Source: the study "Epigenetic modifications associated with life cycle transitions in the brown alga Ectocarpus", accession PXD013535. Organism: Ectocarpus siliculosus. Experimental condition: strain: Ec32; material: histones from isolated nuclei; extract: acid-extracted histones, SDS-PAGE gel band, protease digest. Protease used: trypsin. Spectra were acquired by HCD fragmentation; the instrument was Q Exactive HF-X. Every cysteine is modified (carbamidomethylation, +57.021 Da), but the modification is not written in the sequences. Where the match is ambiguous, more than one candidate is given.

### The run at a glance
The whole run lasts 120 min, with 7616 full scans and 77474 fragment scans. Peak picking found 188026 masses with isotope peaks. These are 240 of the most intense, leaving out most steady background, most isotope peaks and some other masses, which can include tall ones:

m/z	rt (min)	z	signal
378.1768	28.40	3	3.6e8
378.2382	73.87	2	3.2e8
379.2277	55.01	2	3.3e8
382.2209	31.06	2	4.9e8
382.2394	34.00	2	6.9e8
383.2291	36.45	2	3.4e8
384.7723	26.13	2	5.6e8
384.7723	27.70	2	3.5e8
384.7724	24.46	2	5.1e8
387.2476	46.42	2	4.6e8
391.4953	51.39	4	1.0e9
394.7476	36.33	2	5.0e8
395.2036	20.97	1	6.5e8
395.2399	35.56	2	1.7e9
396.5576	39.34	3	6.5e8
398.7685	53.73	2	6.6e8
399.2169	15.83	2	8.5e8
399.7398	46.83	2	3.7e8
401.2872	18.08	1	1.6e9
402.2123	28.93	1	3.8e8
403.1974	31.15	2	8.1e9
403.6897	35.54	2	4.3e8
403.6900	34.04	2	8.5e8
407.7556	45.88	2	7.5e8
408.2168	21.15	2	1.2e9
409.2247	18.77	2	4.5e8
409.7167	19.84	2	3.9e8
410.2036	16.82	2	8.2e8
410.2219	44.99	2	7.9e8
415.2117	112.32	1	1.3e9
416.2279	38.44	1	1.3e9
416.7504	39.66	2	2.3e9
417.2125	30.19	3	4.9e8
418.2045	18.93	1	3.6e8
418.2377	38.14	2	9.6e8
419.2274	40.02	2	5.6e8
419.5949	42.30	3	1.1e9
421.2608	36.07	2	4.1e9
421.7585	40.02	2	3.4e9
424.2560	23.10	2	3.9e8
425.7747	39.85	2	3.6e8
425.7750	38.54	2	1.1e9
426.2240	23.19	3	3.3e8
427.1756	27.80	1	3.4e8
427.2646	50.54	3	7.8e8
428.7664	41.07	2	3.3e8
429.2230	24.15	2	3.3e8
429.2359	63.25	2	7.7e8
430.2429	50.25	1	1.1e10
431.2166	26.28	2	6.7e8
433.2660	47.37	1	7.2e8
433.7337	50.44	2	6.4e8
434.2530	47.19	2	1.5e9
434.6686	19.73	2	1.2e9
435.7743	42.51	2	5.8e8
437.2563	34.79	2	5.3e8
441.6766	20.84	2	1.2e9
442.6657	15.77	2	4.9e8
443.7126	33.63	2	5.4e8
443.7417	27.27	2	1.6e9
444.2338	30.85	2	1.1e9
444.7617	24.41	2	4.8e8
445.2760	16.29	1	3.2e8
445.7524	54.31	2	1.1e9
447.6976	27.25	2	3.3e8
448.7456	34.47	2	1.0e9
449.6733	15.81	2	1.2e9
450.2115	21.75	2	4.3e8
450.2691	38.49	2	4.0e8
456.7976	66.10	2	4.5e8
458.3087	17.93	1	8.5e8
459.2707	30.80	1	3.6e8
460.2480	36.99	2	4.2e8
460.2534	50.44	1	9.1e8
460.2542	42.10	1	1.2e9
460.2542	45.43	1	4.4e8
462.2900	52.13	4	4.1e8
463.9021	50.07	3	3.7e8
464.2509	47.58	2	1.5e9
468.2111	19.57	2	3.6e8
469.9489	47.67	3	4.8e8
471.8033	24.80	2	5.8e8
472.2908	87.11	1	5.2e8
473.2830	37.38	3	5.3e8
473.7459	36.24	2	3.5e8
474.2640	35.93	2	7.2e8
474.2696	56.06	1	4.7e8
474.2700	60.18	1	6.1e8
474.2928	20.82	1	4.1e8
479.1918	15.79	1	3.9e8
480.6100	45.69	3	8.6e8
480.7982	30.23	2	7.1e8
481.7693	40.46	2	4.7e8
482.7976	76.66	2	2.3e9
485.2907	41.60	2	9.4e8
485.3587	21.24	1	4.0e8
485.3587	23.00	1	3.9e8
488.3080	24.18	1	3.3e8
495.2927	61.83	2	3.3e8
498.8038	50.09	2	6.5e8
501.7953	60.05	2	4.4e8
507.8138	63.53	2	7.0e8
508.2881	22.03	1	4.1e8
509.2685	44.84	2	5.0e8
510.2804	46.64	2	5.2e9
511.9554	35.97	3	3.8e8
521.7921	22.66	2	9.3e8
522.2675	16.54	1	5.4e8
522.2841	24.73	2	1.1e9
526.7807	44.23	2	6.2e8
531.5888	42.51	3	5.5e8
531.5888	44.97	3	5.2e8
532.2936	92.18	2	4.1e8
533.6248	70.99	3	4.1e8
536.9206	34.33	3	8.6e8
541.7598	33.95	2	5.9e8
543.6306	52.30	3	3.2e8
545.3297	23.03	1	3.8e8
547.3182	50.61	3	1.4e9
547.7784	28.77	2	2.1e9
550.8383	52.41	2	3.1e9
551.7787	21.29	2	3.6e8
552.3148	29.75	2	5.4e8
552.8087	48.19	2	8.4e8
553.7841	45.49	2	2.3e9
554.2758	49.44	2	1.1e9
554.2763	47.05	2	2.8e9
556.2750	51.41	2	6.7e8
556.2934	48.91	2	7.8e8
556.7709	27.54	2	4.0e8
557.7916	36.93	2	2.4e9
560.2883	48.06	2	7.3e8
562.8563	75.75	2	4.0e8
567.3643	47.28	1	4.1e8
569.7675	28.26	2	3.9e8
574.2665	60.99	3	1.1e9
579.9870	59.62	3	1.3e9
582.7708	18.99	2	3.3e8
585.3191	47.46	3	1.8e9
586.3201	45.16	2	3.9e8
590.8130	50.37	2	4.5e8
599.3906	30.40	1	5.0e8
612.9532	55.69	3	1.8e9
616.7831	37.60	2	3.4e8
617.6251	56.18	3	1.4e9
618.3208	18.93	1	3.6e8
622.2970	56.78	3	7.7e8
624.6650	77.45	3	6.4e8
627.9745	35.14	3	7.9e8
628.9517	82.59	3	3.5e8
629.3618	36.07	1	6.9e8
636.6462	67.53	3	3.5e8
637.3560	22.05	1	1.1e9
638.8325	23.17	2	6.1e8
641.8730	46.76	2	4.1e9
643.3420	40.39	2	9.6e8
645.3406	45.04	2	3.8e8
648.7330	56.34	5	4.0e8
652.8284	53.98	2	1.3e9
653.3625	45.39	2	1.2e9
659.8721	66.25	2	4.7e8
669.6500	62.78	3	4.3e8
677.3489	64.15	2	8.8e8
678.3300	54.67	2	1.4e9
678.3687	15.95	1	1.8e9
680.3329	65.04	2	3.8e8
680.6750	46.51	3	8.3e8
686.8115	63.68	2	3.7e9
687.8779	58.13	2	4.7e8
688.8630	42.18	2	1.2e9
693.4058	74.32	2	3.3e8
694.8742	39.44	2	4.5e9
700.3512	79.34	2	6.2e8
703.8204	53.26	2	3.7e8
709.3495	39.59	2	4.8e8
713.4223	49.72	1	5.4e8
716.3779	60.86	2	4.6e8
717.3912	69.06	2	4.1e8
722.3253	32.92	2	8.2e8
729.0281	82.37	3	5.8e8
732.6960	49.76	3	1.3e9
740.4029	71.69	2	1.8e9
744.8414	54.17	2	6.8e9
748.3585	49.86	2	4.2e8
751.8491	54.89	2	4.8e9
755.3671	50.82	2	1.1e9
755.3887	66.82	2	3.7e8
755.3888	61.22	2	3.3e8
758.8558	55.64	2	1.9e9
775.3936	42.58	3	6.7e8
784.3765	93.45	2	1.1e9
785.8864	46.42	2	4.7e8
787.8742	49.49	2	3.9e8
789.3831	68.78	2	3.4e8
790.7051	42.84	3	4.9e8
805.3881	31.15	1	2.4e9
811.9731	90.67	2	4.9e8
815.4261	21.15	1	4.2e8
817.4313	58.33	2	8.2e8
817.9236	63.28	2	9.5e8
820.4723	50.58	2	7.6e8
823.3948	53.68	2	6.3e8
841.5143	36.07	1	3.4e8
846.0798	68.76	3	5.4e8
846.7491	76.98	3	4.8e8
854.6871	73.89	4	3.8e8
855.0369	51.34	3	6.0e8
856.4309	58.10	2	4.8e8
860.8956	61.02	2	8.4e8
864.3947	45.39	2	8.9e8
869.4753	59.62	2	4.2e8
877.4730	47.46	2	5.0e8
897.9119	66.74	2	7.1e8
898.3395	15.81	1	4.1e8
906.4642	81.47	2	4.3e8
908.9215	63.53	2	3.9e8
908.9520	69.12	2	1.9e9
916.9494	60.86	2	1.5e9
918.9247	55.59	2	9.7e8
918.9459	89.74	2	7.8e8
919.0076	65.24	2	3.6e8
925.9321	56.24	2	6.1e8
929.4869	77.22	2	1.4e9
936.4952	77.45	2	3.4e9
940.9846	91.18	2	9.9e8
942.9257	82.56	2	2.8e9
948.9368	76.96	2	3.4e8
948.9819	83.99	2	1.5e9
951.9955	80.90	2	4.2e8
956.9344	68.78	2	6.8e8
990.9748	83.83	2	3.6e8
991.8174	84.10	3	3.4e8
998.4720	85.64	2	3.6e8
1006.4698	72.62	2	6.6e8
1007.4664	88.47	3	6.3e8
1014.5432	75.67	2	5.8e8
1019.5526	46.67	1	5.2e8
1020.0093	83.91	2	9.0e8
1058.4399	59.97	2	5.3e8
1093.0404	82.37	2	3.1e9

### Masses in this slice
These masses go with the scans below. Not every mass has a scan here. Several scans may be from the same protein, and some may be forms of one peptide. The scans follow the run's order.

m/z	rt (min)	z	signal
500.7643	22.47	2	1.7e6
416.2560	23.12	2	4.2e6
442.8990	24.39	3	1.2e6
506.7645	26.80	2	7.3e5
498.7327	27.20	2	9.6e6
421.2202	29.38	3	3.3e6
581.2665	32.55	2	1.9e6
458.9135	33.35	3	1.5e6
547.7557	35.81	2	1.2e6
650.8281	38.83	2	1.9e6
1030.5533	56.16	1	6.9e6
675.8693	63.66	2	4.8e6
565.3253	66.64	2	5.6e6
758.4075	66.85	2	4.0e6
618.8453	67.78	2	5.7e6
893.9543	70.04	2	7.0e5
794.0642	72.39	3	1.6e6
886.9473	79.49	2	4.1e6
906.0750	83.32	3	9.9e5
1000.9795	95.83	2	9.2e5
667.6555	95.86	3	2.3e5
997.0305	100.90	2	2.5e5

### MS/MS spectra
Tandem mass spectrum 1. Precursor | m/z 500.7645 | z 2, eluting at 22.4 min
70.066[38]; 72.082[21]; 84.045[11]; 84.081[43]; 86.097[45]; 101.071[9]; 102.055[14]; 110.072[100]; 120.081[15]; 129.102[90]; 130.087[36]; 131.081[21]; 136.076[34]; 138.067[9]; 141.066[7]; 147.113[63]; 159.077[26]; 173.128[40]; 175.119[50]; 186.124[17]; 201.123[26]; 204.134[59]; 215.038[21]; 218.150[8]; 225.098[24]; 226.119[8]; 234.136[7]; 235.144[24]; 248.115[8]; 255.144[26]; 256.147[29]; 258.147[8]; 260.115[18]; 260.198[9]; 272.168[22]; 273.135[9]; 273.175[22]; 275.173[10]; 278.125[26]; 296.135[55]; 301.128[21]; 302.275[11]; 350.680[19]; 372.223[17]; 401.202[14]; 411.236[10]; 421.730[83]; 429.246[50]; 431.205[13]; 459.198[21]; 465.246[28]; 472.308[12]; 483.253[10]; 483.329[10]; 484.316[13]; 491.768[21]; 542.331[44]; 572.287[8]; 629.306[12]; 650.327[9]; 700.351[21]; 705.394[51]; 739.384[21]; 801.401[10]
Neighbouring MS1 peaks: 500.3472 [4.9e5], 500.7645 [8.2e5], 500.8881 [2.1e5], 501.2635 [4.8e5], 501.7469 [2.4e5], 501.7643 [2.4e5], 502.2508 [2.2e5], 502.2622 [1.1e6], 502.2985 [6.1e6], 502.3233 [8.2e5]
Candidate: ASHYLGPAGK - 0.99
Source protein: Gamma hydroxybutyrate dehydrogenase (gamma, D7FQJ3)
Identified fragments: 70.066: imm P, 84.081: imm K-NH3, 86.097: imm L/I, 110.072: imm H, 129.102: y1-H2O, 130.087: y1-NH3, 131.081: a2, 136.076: imm Y, 141.066: b2-H2O, 147.113: y1, 159.077: b2, 186.124: y2-H2O, 204.134: y2, 225.098: SH internal, 226.119: GPA internal, 258.147: y3-NH3, 273.135: HY-CO internal, 275.173: y3, 278.125: b3-H2O, 296.135: b3, 301.128: HY internal, 372.223: y4, 421.730: y8^2+, 429.246: y5, 431.205: a4, 459.198: b4, 465.246: y9^2+, 542.331: y6, 572.287: b5, 629.306: b6, 705.394: y7

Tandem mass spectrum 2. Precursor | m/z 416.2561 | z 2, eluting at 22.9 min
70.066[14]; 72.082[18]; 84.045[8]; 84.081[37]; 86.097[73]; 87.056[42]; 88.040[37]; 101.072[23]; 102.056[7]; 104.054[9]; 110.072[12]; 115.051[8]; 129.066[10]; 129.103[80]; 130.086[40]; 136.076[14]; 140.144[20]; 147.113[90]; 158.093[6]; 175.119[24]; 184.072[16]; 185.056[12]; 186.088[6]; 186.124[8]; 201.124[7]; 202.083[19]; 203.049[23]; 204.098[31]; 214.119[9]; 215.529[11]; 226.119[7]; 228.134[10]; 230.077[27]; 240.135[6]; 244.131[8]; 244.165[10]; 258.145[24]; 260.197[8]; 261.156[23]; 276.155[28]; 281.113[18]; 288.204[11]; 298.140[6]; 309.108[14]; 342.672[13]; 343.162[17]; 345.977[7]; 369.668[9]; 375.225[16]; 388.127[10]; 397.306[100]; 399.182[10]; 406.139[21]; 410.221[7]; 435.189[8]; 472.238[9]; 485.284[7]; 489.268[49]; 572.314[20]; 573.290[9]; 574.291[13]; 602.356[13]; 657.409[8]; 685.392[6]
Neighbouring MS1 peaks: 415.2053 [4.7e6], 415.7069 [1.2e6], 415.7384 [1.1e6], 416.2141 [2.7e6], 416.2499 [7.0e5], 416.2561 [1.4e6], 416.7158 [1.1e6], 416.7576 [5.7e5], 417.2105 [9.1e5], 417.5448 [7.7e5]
Candidate: SLQRSLK - 0.35
Source protein: Uncharacterized protein (Esi_0008_0031, D7G6V2), if the peptide is right
Identified fragments: 84.045: imm Q-NH3, 84.081: imm K-NH3, 86.097: imm L/I, 101.072: imm Q, 129.103: y1-H2O, 130.086: y1-NH3, 147.113: y1, 201.124: b2, 260.197: y2, 485.284: b4, 572.314: b5

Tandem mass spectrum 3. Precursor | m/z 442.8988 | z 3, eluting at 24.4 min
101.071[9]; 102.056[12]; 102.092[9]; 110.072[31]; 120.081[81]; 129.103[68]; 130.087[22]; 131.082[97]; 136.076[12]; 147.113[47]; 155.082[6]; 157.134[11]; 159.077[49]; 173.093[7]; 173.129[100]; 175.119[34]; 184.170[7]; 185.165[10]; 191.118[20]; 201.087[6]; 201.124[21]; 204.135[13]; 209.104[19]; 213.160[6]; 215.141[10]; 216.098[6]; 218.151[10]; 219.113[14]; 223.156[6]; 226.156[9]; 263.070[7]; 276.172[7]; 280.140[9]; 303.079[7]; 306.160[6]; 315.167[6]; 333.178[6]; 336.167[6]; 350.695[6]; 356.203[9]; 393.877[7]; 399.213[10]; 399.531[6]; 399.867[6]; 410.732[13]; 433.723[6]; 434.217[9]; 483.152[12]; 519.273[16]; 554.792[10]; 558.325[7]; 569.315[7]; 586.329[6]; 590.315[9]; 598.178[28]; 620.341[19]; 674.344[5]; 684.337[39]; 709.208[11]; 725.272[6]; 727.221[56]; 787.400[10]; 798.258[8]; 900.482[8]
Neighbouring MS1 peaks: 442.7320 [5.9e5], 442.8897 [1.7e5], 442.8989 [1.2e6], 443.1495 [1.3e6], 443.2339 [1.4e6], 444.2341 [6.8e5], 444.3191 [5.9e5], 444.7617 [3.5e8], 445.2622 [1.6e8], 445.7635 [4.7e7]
Candidate: FAAHIDNPKEGK - 0.99
Source protein: Aminopeptidase (Esi_0366_0009, D7FZE5)
Identified fragments: 102.056: imm E, 110.072: imm H, 120.081: imm F, 129.103: y1-H2O, 130.087: y1-NH3, 147.113: y1, 191.118: a2, 204.135: y2, 219.113: b2, 280.140: AAH internal, 315.167: y3-H2O, 333.178: y3, 393.877: y11^3+, 519.273: y9^2+, 554.792: y10^2+, 558.325: y5, 590.315: y11^2+, 787.400: y7, 900.482: y8

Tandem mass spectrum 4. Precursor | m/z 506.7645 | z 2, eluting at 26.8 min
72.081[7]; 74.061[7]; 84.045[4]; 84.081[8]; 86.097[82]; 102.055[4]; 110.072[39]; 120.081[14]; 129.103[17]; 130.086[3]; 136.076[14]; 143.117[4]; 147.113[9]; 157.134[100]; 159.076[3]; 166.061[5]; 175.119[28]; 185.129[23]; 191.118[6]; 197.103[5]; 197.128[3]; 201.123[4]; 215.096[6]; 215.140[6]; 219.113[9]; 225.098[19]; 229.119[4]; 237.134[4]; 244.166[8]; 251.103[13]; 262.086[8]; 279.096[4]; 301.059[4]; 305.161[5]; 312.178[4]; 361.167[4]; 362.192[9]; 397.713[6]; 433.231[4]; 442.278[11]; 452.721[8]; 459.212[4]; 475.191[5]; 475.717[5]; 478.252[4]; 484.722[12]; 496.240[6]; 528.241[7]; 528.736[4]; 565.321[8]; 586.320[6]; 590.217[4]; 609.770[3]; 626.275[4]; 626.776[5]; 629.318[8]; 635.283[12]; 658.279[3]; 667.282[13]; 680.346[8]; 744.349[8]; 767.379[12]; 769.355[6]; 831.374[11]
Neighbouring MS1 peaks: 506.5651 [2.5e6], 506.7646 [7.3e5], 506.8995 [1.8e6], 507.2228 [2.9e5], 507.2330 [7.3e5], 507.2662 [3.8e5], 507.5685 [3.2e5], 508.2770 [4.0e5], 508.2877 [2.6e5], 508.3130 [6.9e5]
Relative to scan 3, this peptide measures about 314.16 Da lighter. The peaks in common include scan 3's b2 and y1. Shifted by that mass, divided by the ion's charge: scan 3's y5 to 244.166 (y2 here), y8 to 586.320 (y5 here), y9^2+ to 362.192 (y6^2+ here), y10^2+ to 397.713 (y7^2+ here), y11^2+ to 433.231 (y8^2+ here).
Candidate: FAAHIDNPK - 0.99
Source protein: Aminopeptidase (Esi_0366_0009, D7FZE5)
Identified fragments: 84.081: imm K-NH3, 86.097: imm L/I, 110.072: imm H, 120.081: imm F, 129.103: y1-H2O, 130.086: y1-NH3, 147.113: y1, 191.118: a2, 219.113: b2, 244.166: y2, 362.192: y6^2+, 397.713: y7^2+, 433.231: y8^2+, 586.320: y5

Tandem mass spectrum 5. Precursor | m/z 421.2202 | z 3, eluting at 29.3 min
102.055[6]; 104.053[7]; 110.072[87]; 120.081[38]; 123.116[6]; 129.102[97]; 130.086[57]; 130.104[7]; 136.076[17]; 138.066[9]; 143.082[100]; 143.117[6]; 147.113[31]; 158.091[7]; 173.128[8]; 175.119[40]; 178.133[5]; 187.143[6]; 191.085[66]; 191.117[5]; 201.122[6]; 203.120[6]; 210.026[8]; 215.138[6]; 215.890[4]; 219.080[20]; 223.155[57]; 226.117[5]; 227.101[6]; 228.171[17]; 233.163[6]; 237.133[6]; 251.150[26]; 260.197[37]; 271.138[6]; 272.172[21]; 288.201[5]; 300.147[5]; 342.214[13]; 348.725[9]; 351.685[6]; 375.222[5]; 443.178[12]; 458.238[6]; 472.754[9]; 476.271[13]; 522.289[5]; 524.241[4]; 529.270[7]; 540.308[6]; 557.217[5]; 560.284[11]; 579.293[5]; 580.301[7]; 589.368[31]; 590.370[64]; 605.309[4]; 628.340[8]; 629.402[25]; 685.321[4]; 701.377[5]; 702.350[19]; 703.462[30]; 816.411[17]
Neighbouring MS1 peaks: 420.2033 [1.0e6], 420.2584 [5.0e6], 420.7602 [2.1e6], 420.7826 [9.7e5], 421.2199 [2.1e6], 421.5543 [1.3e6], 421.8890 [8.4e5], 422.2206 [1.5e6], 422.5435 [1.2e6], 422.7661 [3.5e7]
Candidate: unidentified

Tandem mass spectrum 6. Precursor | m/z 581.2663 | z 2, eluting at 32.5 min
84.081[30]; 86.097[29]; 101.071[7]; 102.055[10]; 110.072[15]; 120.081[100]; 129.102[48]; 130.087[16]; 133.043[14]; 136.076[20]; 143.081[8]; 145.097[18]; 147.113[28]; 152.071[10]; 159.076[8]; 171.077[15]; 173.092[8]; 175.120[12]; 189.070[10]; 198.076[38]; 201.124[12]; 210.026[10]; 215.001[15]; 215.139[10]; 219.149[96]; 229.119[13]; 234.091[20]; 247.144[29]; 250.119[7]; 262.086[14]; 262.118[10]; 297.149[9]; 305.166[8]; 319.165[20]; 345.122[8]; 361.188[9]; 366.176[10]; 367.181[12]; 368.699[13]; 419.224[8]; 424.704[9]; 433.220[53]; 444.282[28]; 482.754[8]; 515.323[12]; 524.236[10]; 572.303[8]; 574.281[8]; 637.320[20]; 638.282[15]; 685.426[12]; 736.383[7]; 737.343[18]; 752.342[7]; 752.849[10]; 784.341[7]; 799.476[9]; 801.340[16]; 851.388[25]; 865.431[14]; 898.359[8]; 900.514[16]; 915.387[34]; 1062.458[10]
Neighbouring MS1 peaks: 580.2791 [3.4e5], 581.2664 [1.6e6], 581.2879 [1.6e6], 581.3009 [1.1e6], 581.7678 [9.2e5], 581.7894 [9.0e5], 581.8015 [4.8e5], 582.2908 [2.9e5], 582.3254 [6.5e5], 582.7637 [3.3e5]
Candidate: VFNYNTM[+15.9949]EK - 0.99
Source protein: Vesicle coat complex COPI, beta sub-unit (Partial) (CPC25, D8LNI9)
Identified fragments: 84.081: imm K-NH3, 102.055: imm E, 120.081: imm F, 129.102: y1-H2O, 130.087: y1-NH3, 136.076: imm Y, 147.113: y1, 219.149: a2, 247.144: b2, 361.188: b3, 524.236: y4, 574.281: y5-CH4SO, 737.343: y6-CH4SO, 801.340: y6, 851.388: y7-CH4SO, 898.359: y7-NH3, 915.387: y7, 1062.458: y8

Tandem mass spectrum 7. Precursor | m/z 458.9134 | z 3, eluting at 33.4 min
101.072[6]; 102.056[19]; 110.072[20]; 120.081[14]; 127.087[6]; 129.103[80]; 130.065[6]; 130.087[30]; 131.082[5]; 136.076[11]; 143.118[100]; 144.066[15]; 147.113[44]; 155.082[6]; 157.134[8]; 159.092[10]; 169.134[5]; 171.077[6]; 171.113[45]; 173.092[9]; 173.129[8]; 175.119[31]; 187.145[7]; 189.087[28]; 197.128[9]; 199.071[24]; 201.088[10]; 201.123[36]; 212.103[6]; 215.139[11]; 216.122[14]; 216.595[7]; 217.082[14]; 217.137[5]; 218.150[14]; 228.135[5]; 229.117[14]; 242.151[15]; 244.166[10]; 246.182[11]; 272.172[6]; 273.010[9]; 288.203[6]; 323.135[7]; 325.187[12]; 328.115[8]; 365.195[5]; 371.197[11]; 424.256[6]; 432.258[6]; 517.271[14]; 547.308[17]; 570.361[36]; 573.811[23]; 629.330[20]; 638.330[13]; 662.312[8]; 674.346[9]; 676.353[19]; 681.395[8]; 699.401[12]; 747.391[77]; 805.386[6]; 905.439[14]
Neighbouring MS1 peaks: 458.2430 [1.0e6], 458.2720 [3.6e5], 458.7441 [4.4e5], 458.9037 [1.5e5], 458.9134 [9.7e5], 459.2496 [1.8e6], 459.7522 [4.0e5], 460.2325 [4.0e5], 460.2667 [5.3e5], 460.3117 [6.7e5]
Candidate: VELKDKDDWVK - 0.99
Source protein: Aminopeptidase (Esi_0366_0009, D7FZE5)
Identified fragments: 102.056: imm E, 129.103: y1-H2O, 130.087: y1-NH3, 147.113: y1, 159.092: imm W, 201.123: a2, 229.117: b2, 246.182: y2, 432.258: y3, 517.271: y8^2+, 573.811: y9^2+, 629.330: y10-H2O^2+, 638.330: y10^2+, 662.312: y5, 905.439: y7

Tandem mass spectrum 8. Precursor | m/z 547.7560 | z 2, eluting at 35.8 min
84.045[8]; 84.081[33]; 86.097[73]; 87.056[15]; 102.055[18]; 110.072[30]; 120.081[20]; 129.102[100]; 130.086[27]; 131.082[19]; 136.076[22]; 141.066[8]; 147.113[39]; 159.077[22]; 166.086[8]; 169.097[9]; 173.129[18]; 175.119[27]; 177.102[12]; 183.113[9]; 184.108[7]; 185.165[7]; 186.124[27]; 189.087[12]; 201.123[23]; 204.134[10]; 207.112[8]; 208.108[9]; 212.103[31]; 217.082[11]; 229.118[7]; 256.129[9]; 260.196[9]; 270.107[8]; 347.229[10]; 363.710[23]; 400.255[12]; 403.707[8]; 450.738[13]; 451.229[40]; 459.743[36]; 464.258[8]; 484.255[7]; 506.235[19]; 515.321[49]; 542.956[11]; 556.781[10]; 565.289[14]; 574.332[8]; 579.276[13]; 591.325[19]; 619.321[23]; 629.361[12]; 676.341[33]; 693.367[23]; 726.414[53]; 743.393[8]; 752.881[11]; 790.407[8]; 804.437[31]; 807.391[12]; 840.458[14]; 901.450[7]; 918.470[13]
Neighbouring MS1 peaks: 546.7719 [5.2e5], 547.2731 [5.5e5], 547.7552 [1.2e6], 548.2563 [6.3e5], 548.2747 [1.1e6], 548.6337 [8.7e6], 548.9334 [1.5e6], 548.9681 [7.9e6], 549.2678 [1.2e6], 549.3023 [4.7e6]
Candidate: ASEDLDLM[+15.9949]GK - 0.99
Source protein: Gamma hydroxybutyrate dehydrogenase (gamma, D7FQJ3)
Identified fragments: 84.045: imm E-H2O, 84.081: imm K-NH3, 86.097: imm L/I, 102.055: imm E, 129.102: y1-H2O, 130.086: y1-NH3, 131.082: a2, 141.066: b2-H2O, 147.113: y1, 159.077: b2, 186.124: y2-H2O, 204.134: y2, 270.107: b3-H2O, 400.255: y4-CH4SO, 464.258: y4, 579.276: y5, 743.393: y7-CH4SO, 807.391: y7
Further peaks fit a co-eluting peptide: RDFSIGKNPNPASIK (3+, m/z 548.63): 260.196: y2, 347.229: y3, 506.235: b4, 515.321: y5, 619.321: b5, 629.361: y6, 676.341: b6, 726.414: y7, 804.437: b7, 840.458: y8

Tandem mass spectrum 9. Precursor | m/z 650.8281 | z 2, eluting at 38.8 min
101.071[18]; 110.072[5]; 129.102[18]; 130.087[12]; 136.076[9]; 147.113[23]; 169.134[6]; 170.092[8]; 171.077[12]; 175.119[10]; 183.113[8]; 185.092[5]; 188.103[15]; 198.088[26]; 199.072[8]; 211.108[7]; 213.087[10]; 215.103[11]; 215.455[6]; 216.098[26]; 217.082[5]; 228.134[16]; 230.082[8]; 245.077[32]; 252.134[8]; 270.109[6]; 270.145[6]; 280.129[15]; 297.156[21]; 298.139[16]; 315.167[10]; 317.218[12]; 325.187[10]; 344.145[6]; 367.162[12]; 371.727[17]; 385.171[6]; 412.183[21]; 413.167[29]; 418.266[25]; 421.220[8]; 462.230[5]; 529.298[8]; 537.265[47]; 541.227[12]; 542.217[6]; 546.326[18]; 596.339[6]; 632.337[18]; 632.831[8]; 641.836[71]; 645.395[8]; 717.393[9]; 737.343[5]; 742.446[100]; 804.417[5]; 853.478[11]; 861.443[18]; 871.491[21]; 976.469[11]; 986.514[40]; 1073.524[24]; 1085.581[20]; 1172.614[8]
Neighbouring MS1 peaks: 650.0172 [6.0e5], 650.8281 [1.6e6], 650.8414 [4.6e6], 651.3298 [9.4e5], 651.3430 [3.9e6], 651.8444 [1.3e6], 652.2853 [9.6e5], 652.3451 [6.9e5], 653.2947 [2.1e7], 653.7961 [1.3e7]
Candidate: INPDTEAGREAK - 0.80
Source protein: AEC family transporter: auxin efflux (Esi_0092_0006, D7G8U0), if the peptide is right
Identified fragments: 129.102: y1-H2O, 130.087: y1-NH3, 147.113: y1, 211.108: b2-NH3, 228.134: b2, 325.187: b3, 537.265: y10^2+, 861.443: y8, 976.469: y9, 1073.524: y10
Further peaks fit a co-eluting peptide: QSVDEPVQTGLK (2+, m/z 650.84): 216.098: b2, 315.167: b3, 317.218: y3, 418.266: y4, 546.326: y5, 645.395: y6, 742.446: y7, 871.491: y8, 986.514: y9, 1085.581: y10, 1172.614: y11

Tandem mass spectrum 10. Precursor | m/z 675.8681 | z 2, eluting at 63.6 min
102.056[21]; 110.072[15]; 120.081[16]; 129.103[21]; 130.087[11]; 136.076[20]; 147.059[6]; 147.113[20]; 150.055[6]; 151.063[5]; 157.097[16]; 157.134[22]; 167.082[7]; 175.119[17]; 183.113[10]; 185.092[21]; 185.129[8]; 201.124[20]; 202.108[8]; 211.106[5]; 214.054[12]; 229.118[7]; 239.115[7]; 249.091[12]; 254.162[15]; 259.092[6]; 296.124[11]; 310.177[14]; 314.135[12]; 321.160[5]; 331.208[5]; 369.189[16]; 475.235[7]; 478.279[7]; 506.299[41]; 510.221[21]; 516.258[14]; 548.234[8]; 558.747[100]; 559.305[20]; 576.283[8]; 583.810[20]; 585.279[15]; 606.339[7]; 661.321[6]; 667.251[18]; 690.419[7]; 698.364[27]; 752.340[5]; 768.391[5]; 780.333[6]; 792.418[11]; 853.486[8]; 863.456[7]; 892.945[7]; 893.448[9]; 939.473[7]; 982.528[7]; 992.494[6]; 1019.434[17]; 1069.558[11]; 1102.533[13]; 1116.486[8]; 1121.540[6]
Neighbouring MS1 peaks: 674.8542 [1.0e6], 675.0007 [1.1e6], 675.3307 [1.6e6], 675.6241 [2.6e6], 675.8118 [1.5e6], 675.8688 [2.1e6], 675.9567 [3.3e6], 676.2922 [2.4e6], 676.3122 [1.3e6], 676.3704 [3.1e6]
Candidate: ALPSEYAIPVYK - 0.99
Source protein: Aminopeptidase (Esi_0366_0009, D7FZE5)
Identified fragments: 102.056: imm E, 129.103: y1-H2O, 130.087: y1-NH3, 136.076: imm Y, 147.113: y1, 157.134: a2, 185.129: b2, 296.124: PSE-H2O internal, 310.177: y2, 314.135: PSE internal, 506.299: y4, 548.234: PSEYA internal, 583.810: y10^2+, 661.321: b6, 690.419: y6, 853.486: y7, 982.528: y8, 1069.558: y9
Further peaks fit a co-eluting peptide: EVEEAWQFGVR (2+, m/z 675.33): 175.119: y1, 229.118: b2, 331.208: y3, 478.279: y4, 606.339: y5, 792.418: y6, 863.456: y7, 992.494: y8, 1121.540: y9

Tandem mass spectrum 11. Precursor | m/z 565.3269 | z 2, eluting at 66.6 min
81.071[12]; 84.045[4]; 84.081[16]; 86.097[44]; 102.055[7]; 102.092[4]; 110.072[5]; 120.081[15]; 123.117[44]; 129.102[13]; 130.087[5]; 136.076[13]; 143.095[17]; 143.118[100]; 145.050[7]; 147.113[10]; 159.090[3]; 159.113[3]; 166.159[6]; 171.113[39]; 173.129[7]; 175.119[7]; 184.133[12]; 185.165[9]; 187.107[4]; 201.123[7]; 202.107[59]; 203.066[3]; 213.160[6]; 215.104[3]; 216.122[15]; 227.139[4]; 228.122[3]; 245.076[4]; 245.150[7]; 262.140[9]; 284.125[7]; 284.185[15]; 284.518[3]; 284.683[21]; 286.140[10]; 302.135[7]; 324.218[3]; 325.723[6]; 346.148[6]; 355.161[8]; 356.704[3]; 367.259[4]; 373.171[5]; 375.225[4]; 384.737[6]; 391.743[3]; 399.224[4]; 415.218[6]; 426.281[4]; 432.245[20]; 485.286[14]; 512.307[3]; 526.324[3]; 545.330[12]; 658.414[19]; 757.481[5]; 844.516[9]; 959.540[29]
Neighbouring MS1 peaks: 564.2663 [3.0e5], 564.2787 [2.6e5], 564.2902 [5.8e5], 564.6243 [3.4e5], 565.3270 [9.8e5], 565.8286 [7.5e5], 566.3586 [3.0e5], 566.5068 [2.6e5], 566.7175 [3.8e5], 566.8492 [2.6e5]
Candidate: AVDSVLLGLDK - 0.99
Source protein: Aminopeptidase (Esi_0366_0009, D7FZE5)
Identified fragments: 84.081: imm K-NH3, 86.097: imm L/I, 129.102: y1-H2O, 130.087: y1-NH3, 143.118: a2, 147.113: y1, 159.113: SV-CO internal, 171.113: b2, 185.165: VL-CO internal, 187.107: SV internal, 203.066: DS internal, 213.160: VL internal, 215.104: VD internal, 262.140: y2, 284.125: VDS-H2O internal, 286.140: b3, 302.135: VDS internal, 355.161: b4-H2O, 373.171: b4, 375.225: y3, 399.224: LGLD internal, 415.218: y4-NH3, 432.245: y4, 545.330: y5, 658.414: y6, 757.481: y7, 844.516: y8, 959.540: y9

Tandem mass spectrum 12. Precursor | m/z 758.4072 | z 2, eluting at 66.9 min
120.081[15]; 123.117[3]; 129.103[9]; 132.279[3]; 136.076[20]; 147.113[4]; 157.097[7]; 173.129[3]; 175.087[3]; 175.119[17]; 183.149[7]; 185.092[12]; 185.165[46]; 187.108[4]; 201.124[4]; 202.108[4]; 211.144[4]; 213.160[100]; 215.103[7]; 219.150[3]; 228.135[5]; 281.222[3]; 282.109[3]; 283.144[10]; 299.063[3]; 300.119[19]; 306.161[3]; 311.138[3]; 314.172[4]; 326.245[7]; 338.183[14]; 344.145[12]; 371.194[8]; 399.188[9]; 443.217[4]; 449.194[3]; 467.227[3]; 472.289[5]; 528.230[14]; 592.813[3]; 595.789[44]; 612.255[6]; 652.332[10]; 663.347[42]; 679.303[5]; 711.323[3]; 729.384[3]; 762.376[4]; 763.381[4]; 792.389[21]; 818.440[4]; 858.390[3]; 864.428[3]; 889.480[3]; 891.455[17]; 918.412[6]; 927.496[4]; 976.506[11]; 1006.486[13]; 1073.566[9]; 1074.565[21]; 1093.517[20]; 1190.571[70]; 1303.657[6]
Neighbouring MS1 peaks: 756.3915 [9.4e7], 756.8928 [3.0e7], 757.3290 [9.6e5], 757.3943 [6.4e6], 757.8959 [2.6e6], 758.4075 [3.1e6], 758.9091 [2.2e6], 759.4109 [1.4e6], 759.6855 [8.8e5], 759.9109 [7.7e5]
Candidate: VLLPSDVEPVEYR - 0.99
Source protein: Aminopeptidase (Esi_0366_0009, D7FZE5)
Identified fragments: 136.076: imm Y, 157.097: PS-CO internal, 175.119: y1, 183.149: LP-CO internal, 185.092: PS internal, 185.165: a2, 187.108: DV-CO internal, 211.144: LP internal, 213.160: b2, 215.103: DV internal, 282.109: PSD-H2O internal, 300.119: PSD internal, 326.245: b3, 338.183: y2, 344.145: DVE internal, 399.188: PSDV internal, 467.227: y3, 528.230: PSDVE internal, 595.789: y10^2+, 652.332: y11^2+, 663.347: y5, 792.389: y6, 891.455: y7, 1006.486: y8, 1093.517: y9, 1190.571: y10, 1303.657: y11

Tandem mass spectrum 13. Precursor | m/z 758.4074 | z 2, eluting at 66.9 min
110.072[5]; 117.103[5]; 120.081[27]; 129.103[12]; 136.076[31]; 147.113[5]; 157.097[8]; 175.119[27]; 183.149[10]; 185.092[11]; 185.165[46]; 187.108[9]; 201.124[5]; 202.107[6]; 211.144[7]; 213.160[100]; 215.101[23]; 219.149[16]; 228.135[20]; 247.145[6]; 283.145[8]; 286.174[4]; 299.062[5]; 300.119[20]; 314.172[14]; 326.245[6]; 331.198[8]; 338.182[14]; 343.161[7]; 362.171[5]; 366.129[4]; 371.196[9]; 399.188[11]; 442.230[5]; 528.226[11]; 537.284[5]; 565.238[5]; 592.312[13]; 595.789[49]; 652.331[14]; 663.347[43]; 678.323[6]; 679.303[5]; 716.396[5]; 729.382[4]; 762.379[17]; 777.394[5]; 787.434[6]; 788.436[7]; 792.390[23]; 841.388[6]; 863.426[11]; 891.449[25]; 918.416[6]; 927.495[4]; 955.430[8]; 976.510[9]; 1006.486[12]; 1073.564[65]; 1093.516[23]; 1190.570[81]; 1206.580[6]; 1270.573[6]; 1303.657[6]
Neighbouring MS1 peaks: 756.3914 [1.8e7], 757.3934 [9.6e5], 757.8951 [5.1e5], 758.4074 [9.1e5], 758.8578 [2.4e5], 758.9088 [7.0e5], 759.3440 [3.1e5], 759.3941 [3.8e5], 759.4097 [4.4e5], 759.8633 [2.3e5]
Same precursor as scan 12 and at about the same time. Recurring here: that scan's y5, y6, y8, y9, y10, y10^2+, y11 and y11^2+.
Candidate: VLLPSDVEPVEYR - 0.99
Source protein: Aminopeptidase (Esi_0366_0009, D7FZE5)
Identified fragments: 136.076: imm Y, 157.097: PS-CO internal, 175.119: y1, 183.149: LP-CO internal, 185.092: PS internal, 185.165: a2, 187.108: DV-CO internal, 211.144: LP internal, 213.160: b2, 215.101: DV internal, 300.119: PSD internal, 326.245: b3, 338.182: y2, 399.188: PSDV internal, 595.789: y10^2+, 652.331: y11^2+, 663.347: y5, 792.390: y6, 1006.486: y8, 1093.516: y9, 1190.570: y10, 1303.657: y11

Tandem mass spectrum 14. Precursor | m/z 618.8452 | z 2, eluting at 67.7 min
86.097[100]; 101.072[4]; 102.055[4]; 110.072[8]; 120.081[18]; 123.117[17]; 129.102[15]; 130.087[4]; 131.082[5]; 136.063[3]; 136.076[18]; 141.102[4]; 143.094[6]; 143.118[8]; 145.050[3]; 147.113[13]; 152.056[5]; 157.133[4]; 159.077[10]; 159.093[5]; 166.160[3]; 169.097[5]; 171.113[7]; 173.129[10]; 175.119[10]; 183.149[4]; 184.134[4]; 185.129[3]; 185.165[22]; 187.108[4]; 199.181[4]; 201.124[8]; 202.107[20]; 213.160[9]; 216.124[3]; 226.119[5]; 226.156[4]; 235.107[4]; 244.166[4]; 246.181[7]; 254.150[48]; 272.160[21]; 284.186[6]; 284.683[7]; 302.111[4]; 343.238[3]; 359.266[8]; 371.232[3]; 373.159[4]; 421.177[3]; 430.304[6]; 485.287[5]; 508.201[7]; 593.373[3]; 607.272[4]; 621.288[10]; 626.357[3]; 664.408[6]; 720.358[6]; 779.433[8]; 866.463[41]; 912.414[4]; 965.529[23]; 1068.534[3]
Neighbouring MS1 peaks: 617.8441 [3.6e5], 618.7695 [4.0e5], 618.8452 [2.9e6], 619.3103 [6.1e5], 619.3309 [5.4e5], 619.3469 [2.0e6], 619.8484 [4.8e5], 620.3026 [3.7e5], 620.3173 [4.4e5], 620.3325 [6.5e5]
Candidate: ASIVSDAYALVK - 0.99
Source protein: Aminopeptidase (Esi_0366_0009, D7FZE5)
Identified fragments: 86.097: imm L/I, 129.102: y1-H2O, 130.087: y1-NH3, 131.082: a2, 136.076: imm Y, 147.113: y1, 157.133: AL-CO internal, 159.077: b2, 169.097: VS-H2O internal, 173.129: SI-CO internal, 185.129: AL internal, 185.165: IV-CO internal, 187.108: VS internal, 201.124: SI internal, 213.160: IV internal, 235.107: AY internal, 244.166: a3, 246.181: y2, 254.150: b3-H2O, 272.160: b3, 343.238: a4, 359.266: y3, 371.232: b4, 430.304: y4, 593.373: y5, 664.408: y6, 779.433: y7, 866.463: y8, 965.529: y9

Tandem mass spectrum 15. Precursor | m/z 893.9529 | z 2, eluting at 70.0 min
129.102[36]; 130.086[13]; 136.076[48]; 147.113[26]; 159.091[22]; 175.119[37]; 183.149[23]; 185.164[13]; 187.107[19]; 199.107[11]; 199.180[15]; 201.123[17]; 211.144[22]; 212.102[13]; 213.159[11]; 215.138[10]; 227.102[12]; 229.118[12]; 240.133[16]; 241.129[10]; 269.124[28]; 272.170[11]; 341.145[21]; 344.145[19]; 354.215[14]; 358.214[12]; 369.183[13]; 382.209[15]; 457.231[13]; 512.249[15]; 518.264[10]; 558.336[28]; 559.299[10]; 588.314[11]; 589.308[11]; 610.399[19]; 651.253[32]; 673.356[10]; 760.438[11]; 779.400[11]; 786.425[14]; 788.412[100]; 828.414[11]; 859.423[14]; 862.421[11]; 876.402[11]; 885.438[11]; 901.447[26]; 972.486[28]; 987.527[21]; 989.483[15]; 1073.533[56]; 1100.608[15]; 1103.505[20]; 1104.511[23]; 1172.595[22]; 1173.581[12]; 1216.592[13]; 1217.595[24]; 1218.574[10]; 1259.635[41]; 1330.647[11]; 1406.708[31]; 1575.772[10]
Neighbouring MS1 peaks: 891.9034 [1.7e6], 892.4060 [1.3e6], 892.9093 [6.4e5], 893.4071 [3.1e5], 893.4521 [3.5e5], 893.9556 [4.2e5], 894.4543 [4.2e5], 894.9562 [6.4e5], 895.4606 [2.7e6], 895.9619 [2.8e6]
Candidate: EVDLLIDEAQAASQQR selected as M+1 - 0.98
Source protein: Aminopeptidase (Esi_0366_0009, D7FZE5)
Identified fragments: 175.119: y1, 201.123: a2, 229.118: b2, 344.145: b3, 457.231: b4, 518.264: y4, 589.308: y5, 779.400: y14^2+, 788.412: y7, 859.423: y8, 1103.505: y10, 1104.511: y10 isotope, 1216.592: y11, 1217.595: y11 isotope

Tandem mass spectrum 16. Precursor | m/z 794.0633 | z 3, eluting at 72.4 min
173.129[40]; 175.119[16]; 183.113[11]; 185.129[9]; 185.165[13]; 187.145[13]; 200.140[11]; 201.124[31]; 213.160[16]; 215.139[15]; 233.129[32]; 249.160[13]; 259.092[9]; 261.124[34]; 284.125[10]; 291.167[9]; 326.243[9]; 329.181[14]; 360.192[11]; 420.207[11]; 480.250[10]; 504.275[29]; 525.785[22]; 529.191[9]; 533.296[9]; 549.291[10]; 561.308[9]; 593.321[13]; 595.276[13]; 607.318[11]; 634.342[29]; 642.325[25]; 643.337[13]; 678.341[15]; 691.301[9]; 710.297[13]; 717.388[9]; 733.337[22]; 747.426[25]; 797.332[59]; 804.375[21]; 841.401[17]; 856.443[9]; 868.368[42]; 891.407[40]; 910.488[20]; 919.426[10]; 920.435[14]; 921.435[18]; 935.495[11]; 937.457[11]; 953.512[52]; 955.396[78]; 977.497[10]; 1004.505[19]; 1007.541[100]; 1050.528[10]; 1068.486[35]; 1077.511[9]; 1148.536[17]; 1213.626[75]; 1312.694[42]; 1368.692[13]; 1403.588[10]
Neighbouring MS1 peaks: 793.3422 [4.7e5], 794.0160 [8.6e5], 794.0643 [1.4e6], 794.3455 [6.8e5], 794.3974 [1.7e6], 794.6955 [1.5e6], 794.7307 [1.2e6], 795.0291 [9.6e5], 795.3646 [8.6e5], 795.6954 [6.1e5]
Candidate: YLEVHPTLPYVLSASDDM[+15.9949]SVK - 0.99
Source protein: Vesicle coat complex COPI, beta sub-unit (Partial) (CPC25, D8LNI9)
Identified fragments: 249.160: a2, 360.192: PYV internal, 480.250: y4, 525.785: b9^2+, 595.276: y5, 607.318: b10^2+, 642.325: b5, 710.297: y6, 733.337: y7-CH4SO, 797.332: y7, 804.375: y8-CH4SO, 868.368: y8, 891.407: y9-CH4SO, 935.495: b8-H2O, 953.512: b8, 955.396: y9, 1068.486: y10, 1213.626: b10, 1312.694: b11

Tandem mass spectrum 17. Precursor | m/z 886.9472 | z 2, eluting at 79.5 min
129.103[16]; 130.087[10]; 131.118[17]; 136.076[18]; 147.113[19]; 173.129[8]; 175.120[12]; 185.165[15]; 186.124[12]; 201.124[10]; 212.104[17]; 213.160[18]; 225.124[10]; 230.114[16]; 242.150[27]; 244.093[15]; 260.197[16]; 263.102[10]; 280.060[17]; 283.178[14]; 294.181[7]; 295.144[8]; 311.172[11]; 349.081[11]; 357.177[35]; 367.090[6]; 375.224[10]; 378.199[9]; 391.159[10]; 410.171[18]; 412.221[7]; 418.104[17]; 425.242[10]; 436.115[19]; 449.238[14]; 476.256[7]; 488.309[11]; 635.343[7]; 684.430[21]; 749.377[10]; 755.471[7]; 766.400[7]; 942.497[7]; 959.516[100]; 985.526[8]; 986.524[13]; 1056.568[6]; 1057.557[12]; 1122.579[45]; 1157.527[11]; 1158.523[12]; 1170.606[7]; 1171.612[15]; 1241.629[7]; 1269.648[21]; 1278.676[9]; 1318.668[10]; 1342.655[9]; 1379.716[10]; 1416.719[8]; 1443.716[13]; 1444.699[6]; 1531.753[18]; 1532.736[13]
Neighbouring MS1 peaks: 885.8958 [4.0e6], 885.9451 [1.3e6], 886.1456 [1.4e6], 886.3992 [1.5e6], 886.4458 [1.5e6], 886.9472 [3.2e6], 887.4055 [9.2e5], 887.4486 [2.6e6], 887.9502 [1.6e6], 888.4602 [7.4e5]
Candidate: LQDFFYPLNSVASSGK - 0.99
Source protein: Aminopeptidase (Esi_0366_0009, D7FZE5)
Identified fragments: 129.103: y1-H2O, 130.087: y1-NH3, 136.076: imm Y, 147.113: y1, 186.124: y2-H2O, 225.124: b2-NH3, 242.150: b2, 357.177: b3, 378.199: y4, 391.159: QDF internal, 410.171: DFF internal, 412.221: PLNS internal, 449.238: y5, 635.343: y7, 749.377: y8, 942.497: y10-NH3, 959.516: y10, 1122.579: y11, 1269.648: y12, 1416.719: y13, 1531.753: y14

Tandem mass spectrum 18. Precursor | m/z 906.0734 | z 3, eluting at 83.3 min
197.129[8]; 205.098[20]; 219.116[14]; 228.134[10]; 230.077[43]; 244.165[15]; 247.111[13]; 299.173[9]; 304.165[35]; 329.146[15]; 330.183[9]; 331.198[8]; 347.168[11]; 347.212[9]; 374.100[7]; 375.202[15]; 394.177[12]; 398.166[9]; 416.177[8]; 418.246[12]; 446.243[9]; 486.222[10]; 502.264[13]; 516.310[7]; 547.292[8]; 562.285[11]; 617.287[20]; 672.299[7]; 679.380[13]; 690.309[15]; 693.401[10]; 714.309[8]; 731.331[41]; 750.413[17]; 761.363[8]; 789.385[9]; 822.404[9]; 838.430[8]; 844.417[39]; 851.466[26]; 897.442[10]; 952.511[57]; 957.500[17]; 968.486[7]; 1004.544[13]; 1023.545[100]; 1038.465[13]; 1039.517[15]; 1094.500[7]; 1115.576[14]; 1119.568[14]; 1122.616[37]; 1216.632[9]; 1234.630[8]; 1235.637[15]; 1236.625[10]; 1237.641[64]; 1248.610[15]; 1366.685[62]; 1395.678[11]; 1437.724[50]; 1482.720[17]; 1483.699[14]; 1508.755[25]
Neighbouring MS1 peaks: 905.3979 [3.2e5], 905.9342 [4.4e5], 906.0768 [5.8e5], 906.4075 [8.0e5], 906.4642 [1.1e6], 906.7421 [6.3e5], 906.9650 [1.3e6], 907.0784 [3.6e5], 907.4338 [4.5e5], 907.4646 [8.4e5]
Candidate: none found
Several fragments fit a peptide of similar m/z: FGVAAEDVATTAYEIVR (2+, m/z 906.46): 205.098: b2, 304.165: b3, 375.202: b4, 446.243: b5, 679.380: y5, 690.309: b7, 750.413: y6, 851.466: y7, 952.511: y8, 1023.545: y9, 1122.616: y10, 1237.641: y11, 1366.685: y12, 1437.724: y13, 1508.755: y14

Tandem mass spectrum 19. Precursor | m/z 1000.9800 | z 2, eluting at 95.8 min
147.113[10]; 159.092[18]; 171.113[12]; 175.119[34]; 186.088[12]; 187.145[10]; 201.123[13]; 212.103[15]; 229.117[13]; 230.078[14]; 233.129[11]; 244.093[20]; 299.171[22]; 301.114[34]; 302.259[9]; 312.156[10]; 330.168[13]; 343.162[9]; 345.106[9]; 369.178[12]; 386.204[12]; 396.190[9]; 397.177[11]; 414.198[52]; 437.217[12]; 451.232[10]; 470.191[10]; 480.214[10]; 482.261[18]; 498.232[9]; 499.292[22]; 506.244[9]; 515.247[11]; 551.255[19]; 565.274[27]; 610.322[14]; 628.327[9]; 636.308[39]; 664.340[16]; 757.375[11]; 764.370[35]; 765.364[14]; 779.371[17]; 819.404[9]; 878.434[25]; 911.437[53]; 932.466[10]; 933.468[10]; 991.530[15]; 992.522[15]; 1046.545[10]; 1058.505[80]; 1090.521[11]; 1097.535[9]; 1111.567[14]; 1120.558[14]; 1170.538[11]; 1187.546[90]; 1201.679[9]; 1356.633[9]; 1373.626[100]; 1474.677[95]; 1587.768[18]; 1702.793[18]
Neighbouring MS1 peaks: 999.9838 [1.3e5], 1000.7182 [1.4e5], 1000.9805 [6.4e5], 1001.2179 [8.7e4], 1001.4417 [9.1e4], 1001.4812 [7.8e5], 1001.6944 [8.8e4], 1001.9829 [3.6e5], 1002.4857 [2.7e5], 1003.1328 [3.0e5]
Candidate: LGQDLTWEFFQANFER - 0.99
Source protein: Aminopeptidase (Esi_0366_0009, D7FZE5)
Identified fragments: 159.092: imm W, 171.113: b2, 175.119: y1, 186.088: GQ internal, 201.123: DL-CO internal, 229.117: DL internal, 244.093: QD internal, 299.171: b3, 301.114: GQD internal, 312.156: DLT-H2O internal, 330.168: DLT internal, 386.204: a4, 396.190: b4-H2O, 397.177: b4-NH3, 414.198: b4, 451.232: y3, 565.274: y4, 610.322: b6-H2O, 628.327: b6, 636.308: y5, 764.370: y6, 911.437: y7, 1058.505: y8, 1090.521: b9, 1187.546: y9, 1373.626: y10, 1474.677: y11, 1587.768: y12, 1702.793: y13

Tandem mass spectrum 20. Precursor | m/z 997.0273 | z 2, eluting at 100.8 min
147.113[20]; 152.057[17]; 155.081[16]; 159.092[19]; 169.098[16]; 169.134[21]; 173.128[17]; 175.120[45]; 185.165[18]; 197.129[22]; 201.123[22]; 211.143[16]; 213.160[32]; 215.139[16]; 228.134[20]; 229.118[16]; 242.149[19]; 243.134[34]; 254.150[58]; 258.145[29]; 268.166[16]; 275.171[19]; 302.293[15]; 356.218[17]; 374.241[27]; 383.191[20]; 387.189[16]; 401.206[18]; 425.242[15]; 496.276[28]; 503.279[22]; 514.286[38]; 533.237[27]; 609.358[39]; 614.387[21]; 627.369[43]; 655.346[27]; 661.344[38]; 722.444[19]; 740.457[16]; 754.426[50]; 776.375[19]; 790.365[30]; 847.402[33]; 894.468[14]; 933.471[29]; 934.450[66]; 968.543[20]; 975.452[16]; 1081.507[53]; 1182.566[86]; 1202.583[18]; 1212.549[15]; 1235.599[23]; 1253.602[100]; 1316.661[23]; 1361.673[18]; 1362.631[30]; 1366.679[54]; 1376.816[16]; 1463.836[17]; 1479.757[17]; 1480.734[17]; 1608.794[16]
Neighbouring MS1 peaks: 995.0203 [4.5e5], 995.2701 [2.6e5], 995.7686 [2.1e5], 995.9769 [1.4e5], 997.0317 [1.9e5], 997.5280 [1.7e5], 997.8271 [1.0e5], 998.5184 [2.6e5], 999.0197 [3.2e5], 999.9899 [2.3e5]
Candidate: ATVIELLATFSADSAEVQK - 0.99
Source protein: Aminopeptidase (Esi_0366_0009, D7FZE5)
Identified fragments: 147.113: y1, 155.081: b2-H2O, 173.128: TV-CO internal, 185.165: VI-CO internal, 201.123: TV internal, 213.160: VI internal, 215.139: IE-CO internal, 228.134: VQ internal, 229.118: EV internal, 243.134: IE internal, 254.150: b3-H2O, 258.145: y2-NH3, 275.171: y2, 356.218: IEL internal, 374.241: y3, 387.189: SAEV internal, 496.276: b5-H2O, 503.279: y4, 514.286: b5, 609.358: b6-H2O, 627.369: b6, 661.344: y6, 722.444: b7-H2O, 740.457: b7, 776.375: y7, 847.402: y8, 934.450: y9, 1081.507: y10, 1182.566: y11, 1235.599: y12-H2O, 1253.602: y12, 1366.679: y13, 1479.757: y14, 1608.794: y15

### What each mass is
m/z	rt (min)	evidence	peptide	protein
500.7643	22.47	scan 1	ASHYLGPAGK	gamma
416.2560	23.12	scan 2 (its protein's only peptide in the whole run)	SLQRSLK (only a guess)	Uncharacterized protein (D7G6V2), if the peptide is right (rests on one peptide)
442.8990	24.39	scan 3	FAAHIDNPKEGK	Aminopeptidase (D7FZE5)
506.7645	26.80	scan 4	FAAHIDNPK	Aminopeptidase (D7FZE5)
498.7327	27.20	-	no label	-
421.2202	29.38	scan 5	no label	-
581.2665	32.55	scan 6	VFNYNTM[+15.9949]EK	CPC25
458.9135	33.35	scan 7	VELKDKDDWVK	Aminopeptidase (D7FZE5)
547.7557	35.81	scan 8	ASEDLDLM[+15.9949]GK	gamma
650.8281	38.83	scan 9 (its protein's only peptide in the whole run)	INPDTEAGREAK (uncertain)	AEC family transporter: auxin efflux (D7G8U0), if the peptide is right (rests on one peptide)
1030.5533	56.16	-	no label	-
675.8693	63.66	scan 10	ALPSEYAIPVYK	Aminopeptidase (D7FZE5)
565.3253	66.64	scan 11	AVDSVLLGLDK	Aminopeptidase (D7FZE5)
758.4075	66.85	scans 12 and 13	VLLPSDVEPVEYR	Aminopeptidase (D7FZE5)
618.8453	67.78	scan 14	ASIVSDAYALVK	Aminopeptidase (D7FZE5)
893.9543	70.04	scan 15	EVDLLIDEAQAASQQR selected as M+1	Aminopeptidase (D7FZE5)
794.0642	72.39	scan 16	YLEVHPTLPYVLSASDDM[+15.9949]SVK	CPC25
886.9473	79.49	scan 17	LQDFFYPLNSVASSGK	Aminopeptidase (D7FZE5)
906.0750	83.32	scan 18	no label	-
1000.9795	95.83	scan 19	LGQDLTWEFFQANFER	Aminopeptidase (D7FZE5)
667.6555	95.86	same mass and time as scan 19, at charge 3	LGQDLTWEFFQANFER	Aminopeptidase (D7FZE5)
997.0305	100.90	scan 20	ATVIELLATFSADSAEVQK	Aminopeptidase (D7FZE5)

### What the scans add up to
- Scans 1 and 8: 2 peptides of Gamma hydroxybutyrate dehydrogenase (gamma, D7FQJ3). These scans cover residues 199-218 of its 347 residues.
- Scans 3, 4, 7, 10, 11, 12, 13, 14, 15, 17, 19 and 20: 11 peptides of Aminopeptidase (Esi_0366_0009, D7FZE5). These scans cover residues 9-21, 296-311, 539-549, 585-596, 623-633, 677-695, 701-724 and 780-811 of its 893 residues.
- Scans 6 and 16: 2 peptides of Vesicle coat complex COPI, beta sub-unit (Partial) (CPC25, D8LNI9). These scans cover residues 108-116 and 129-149 of its 215 residues.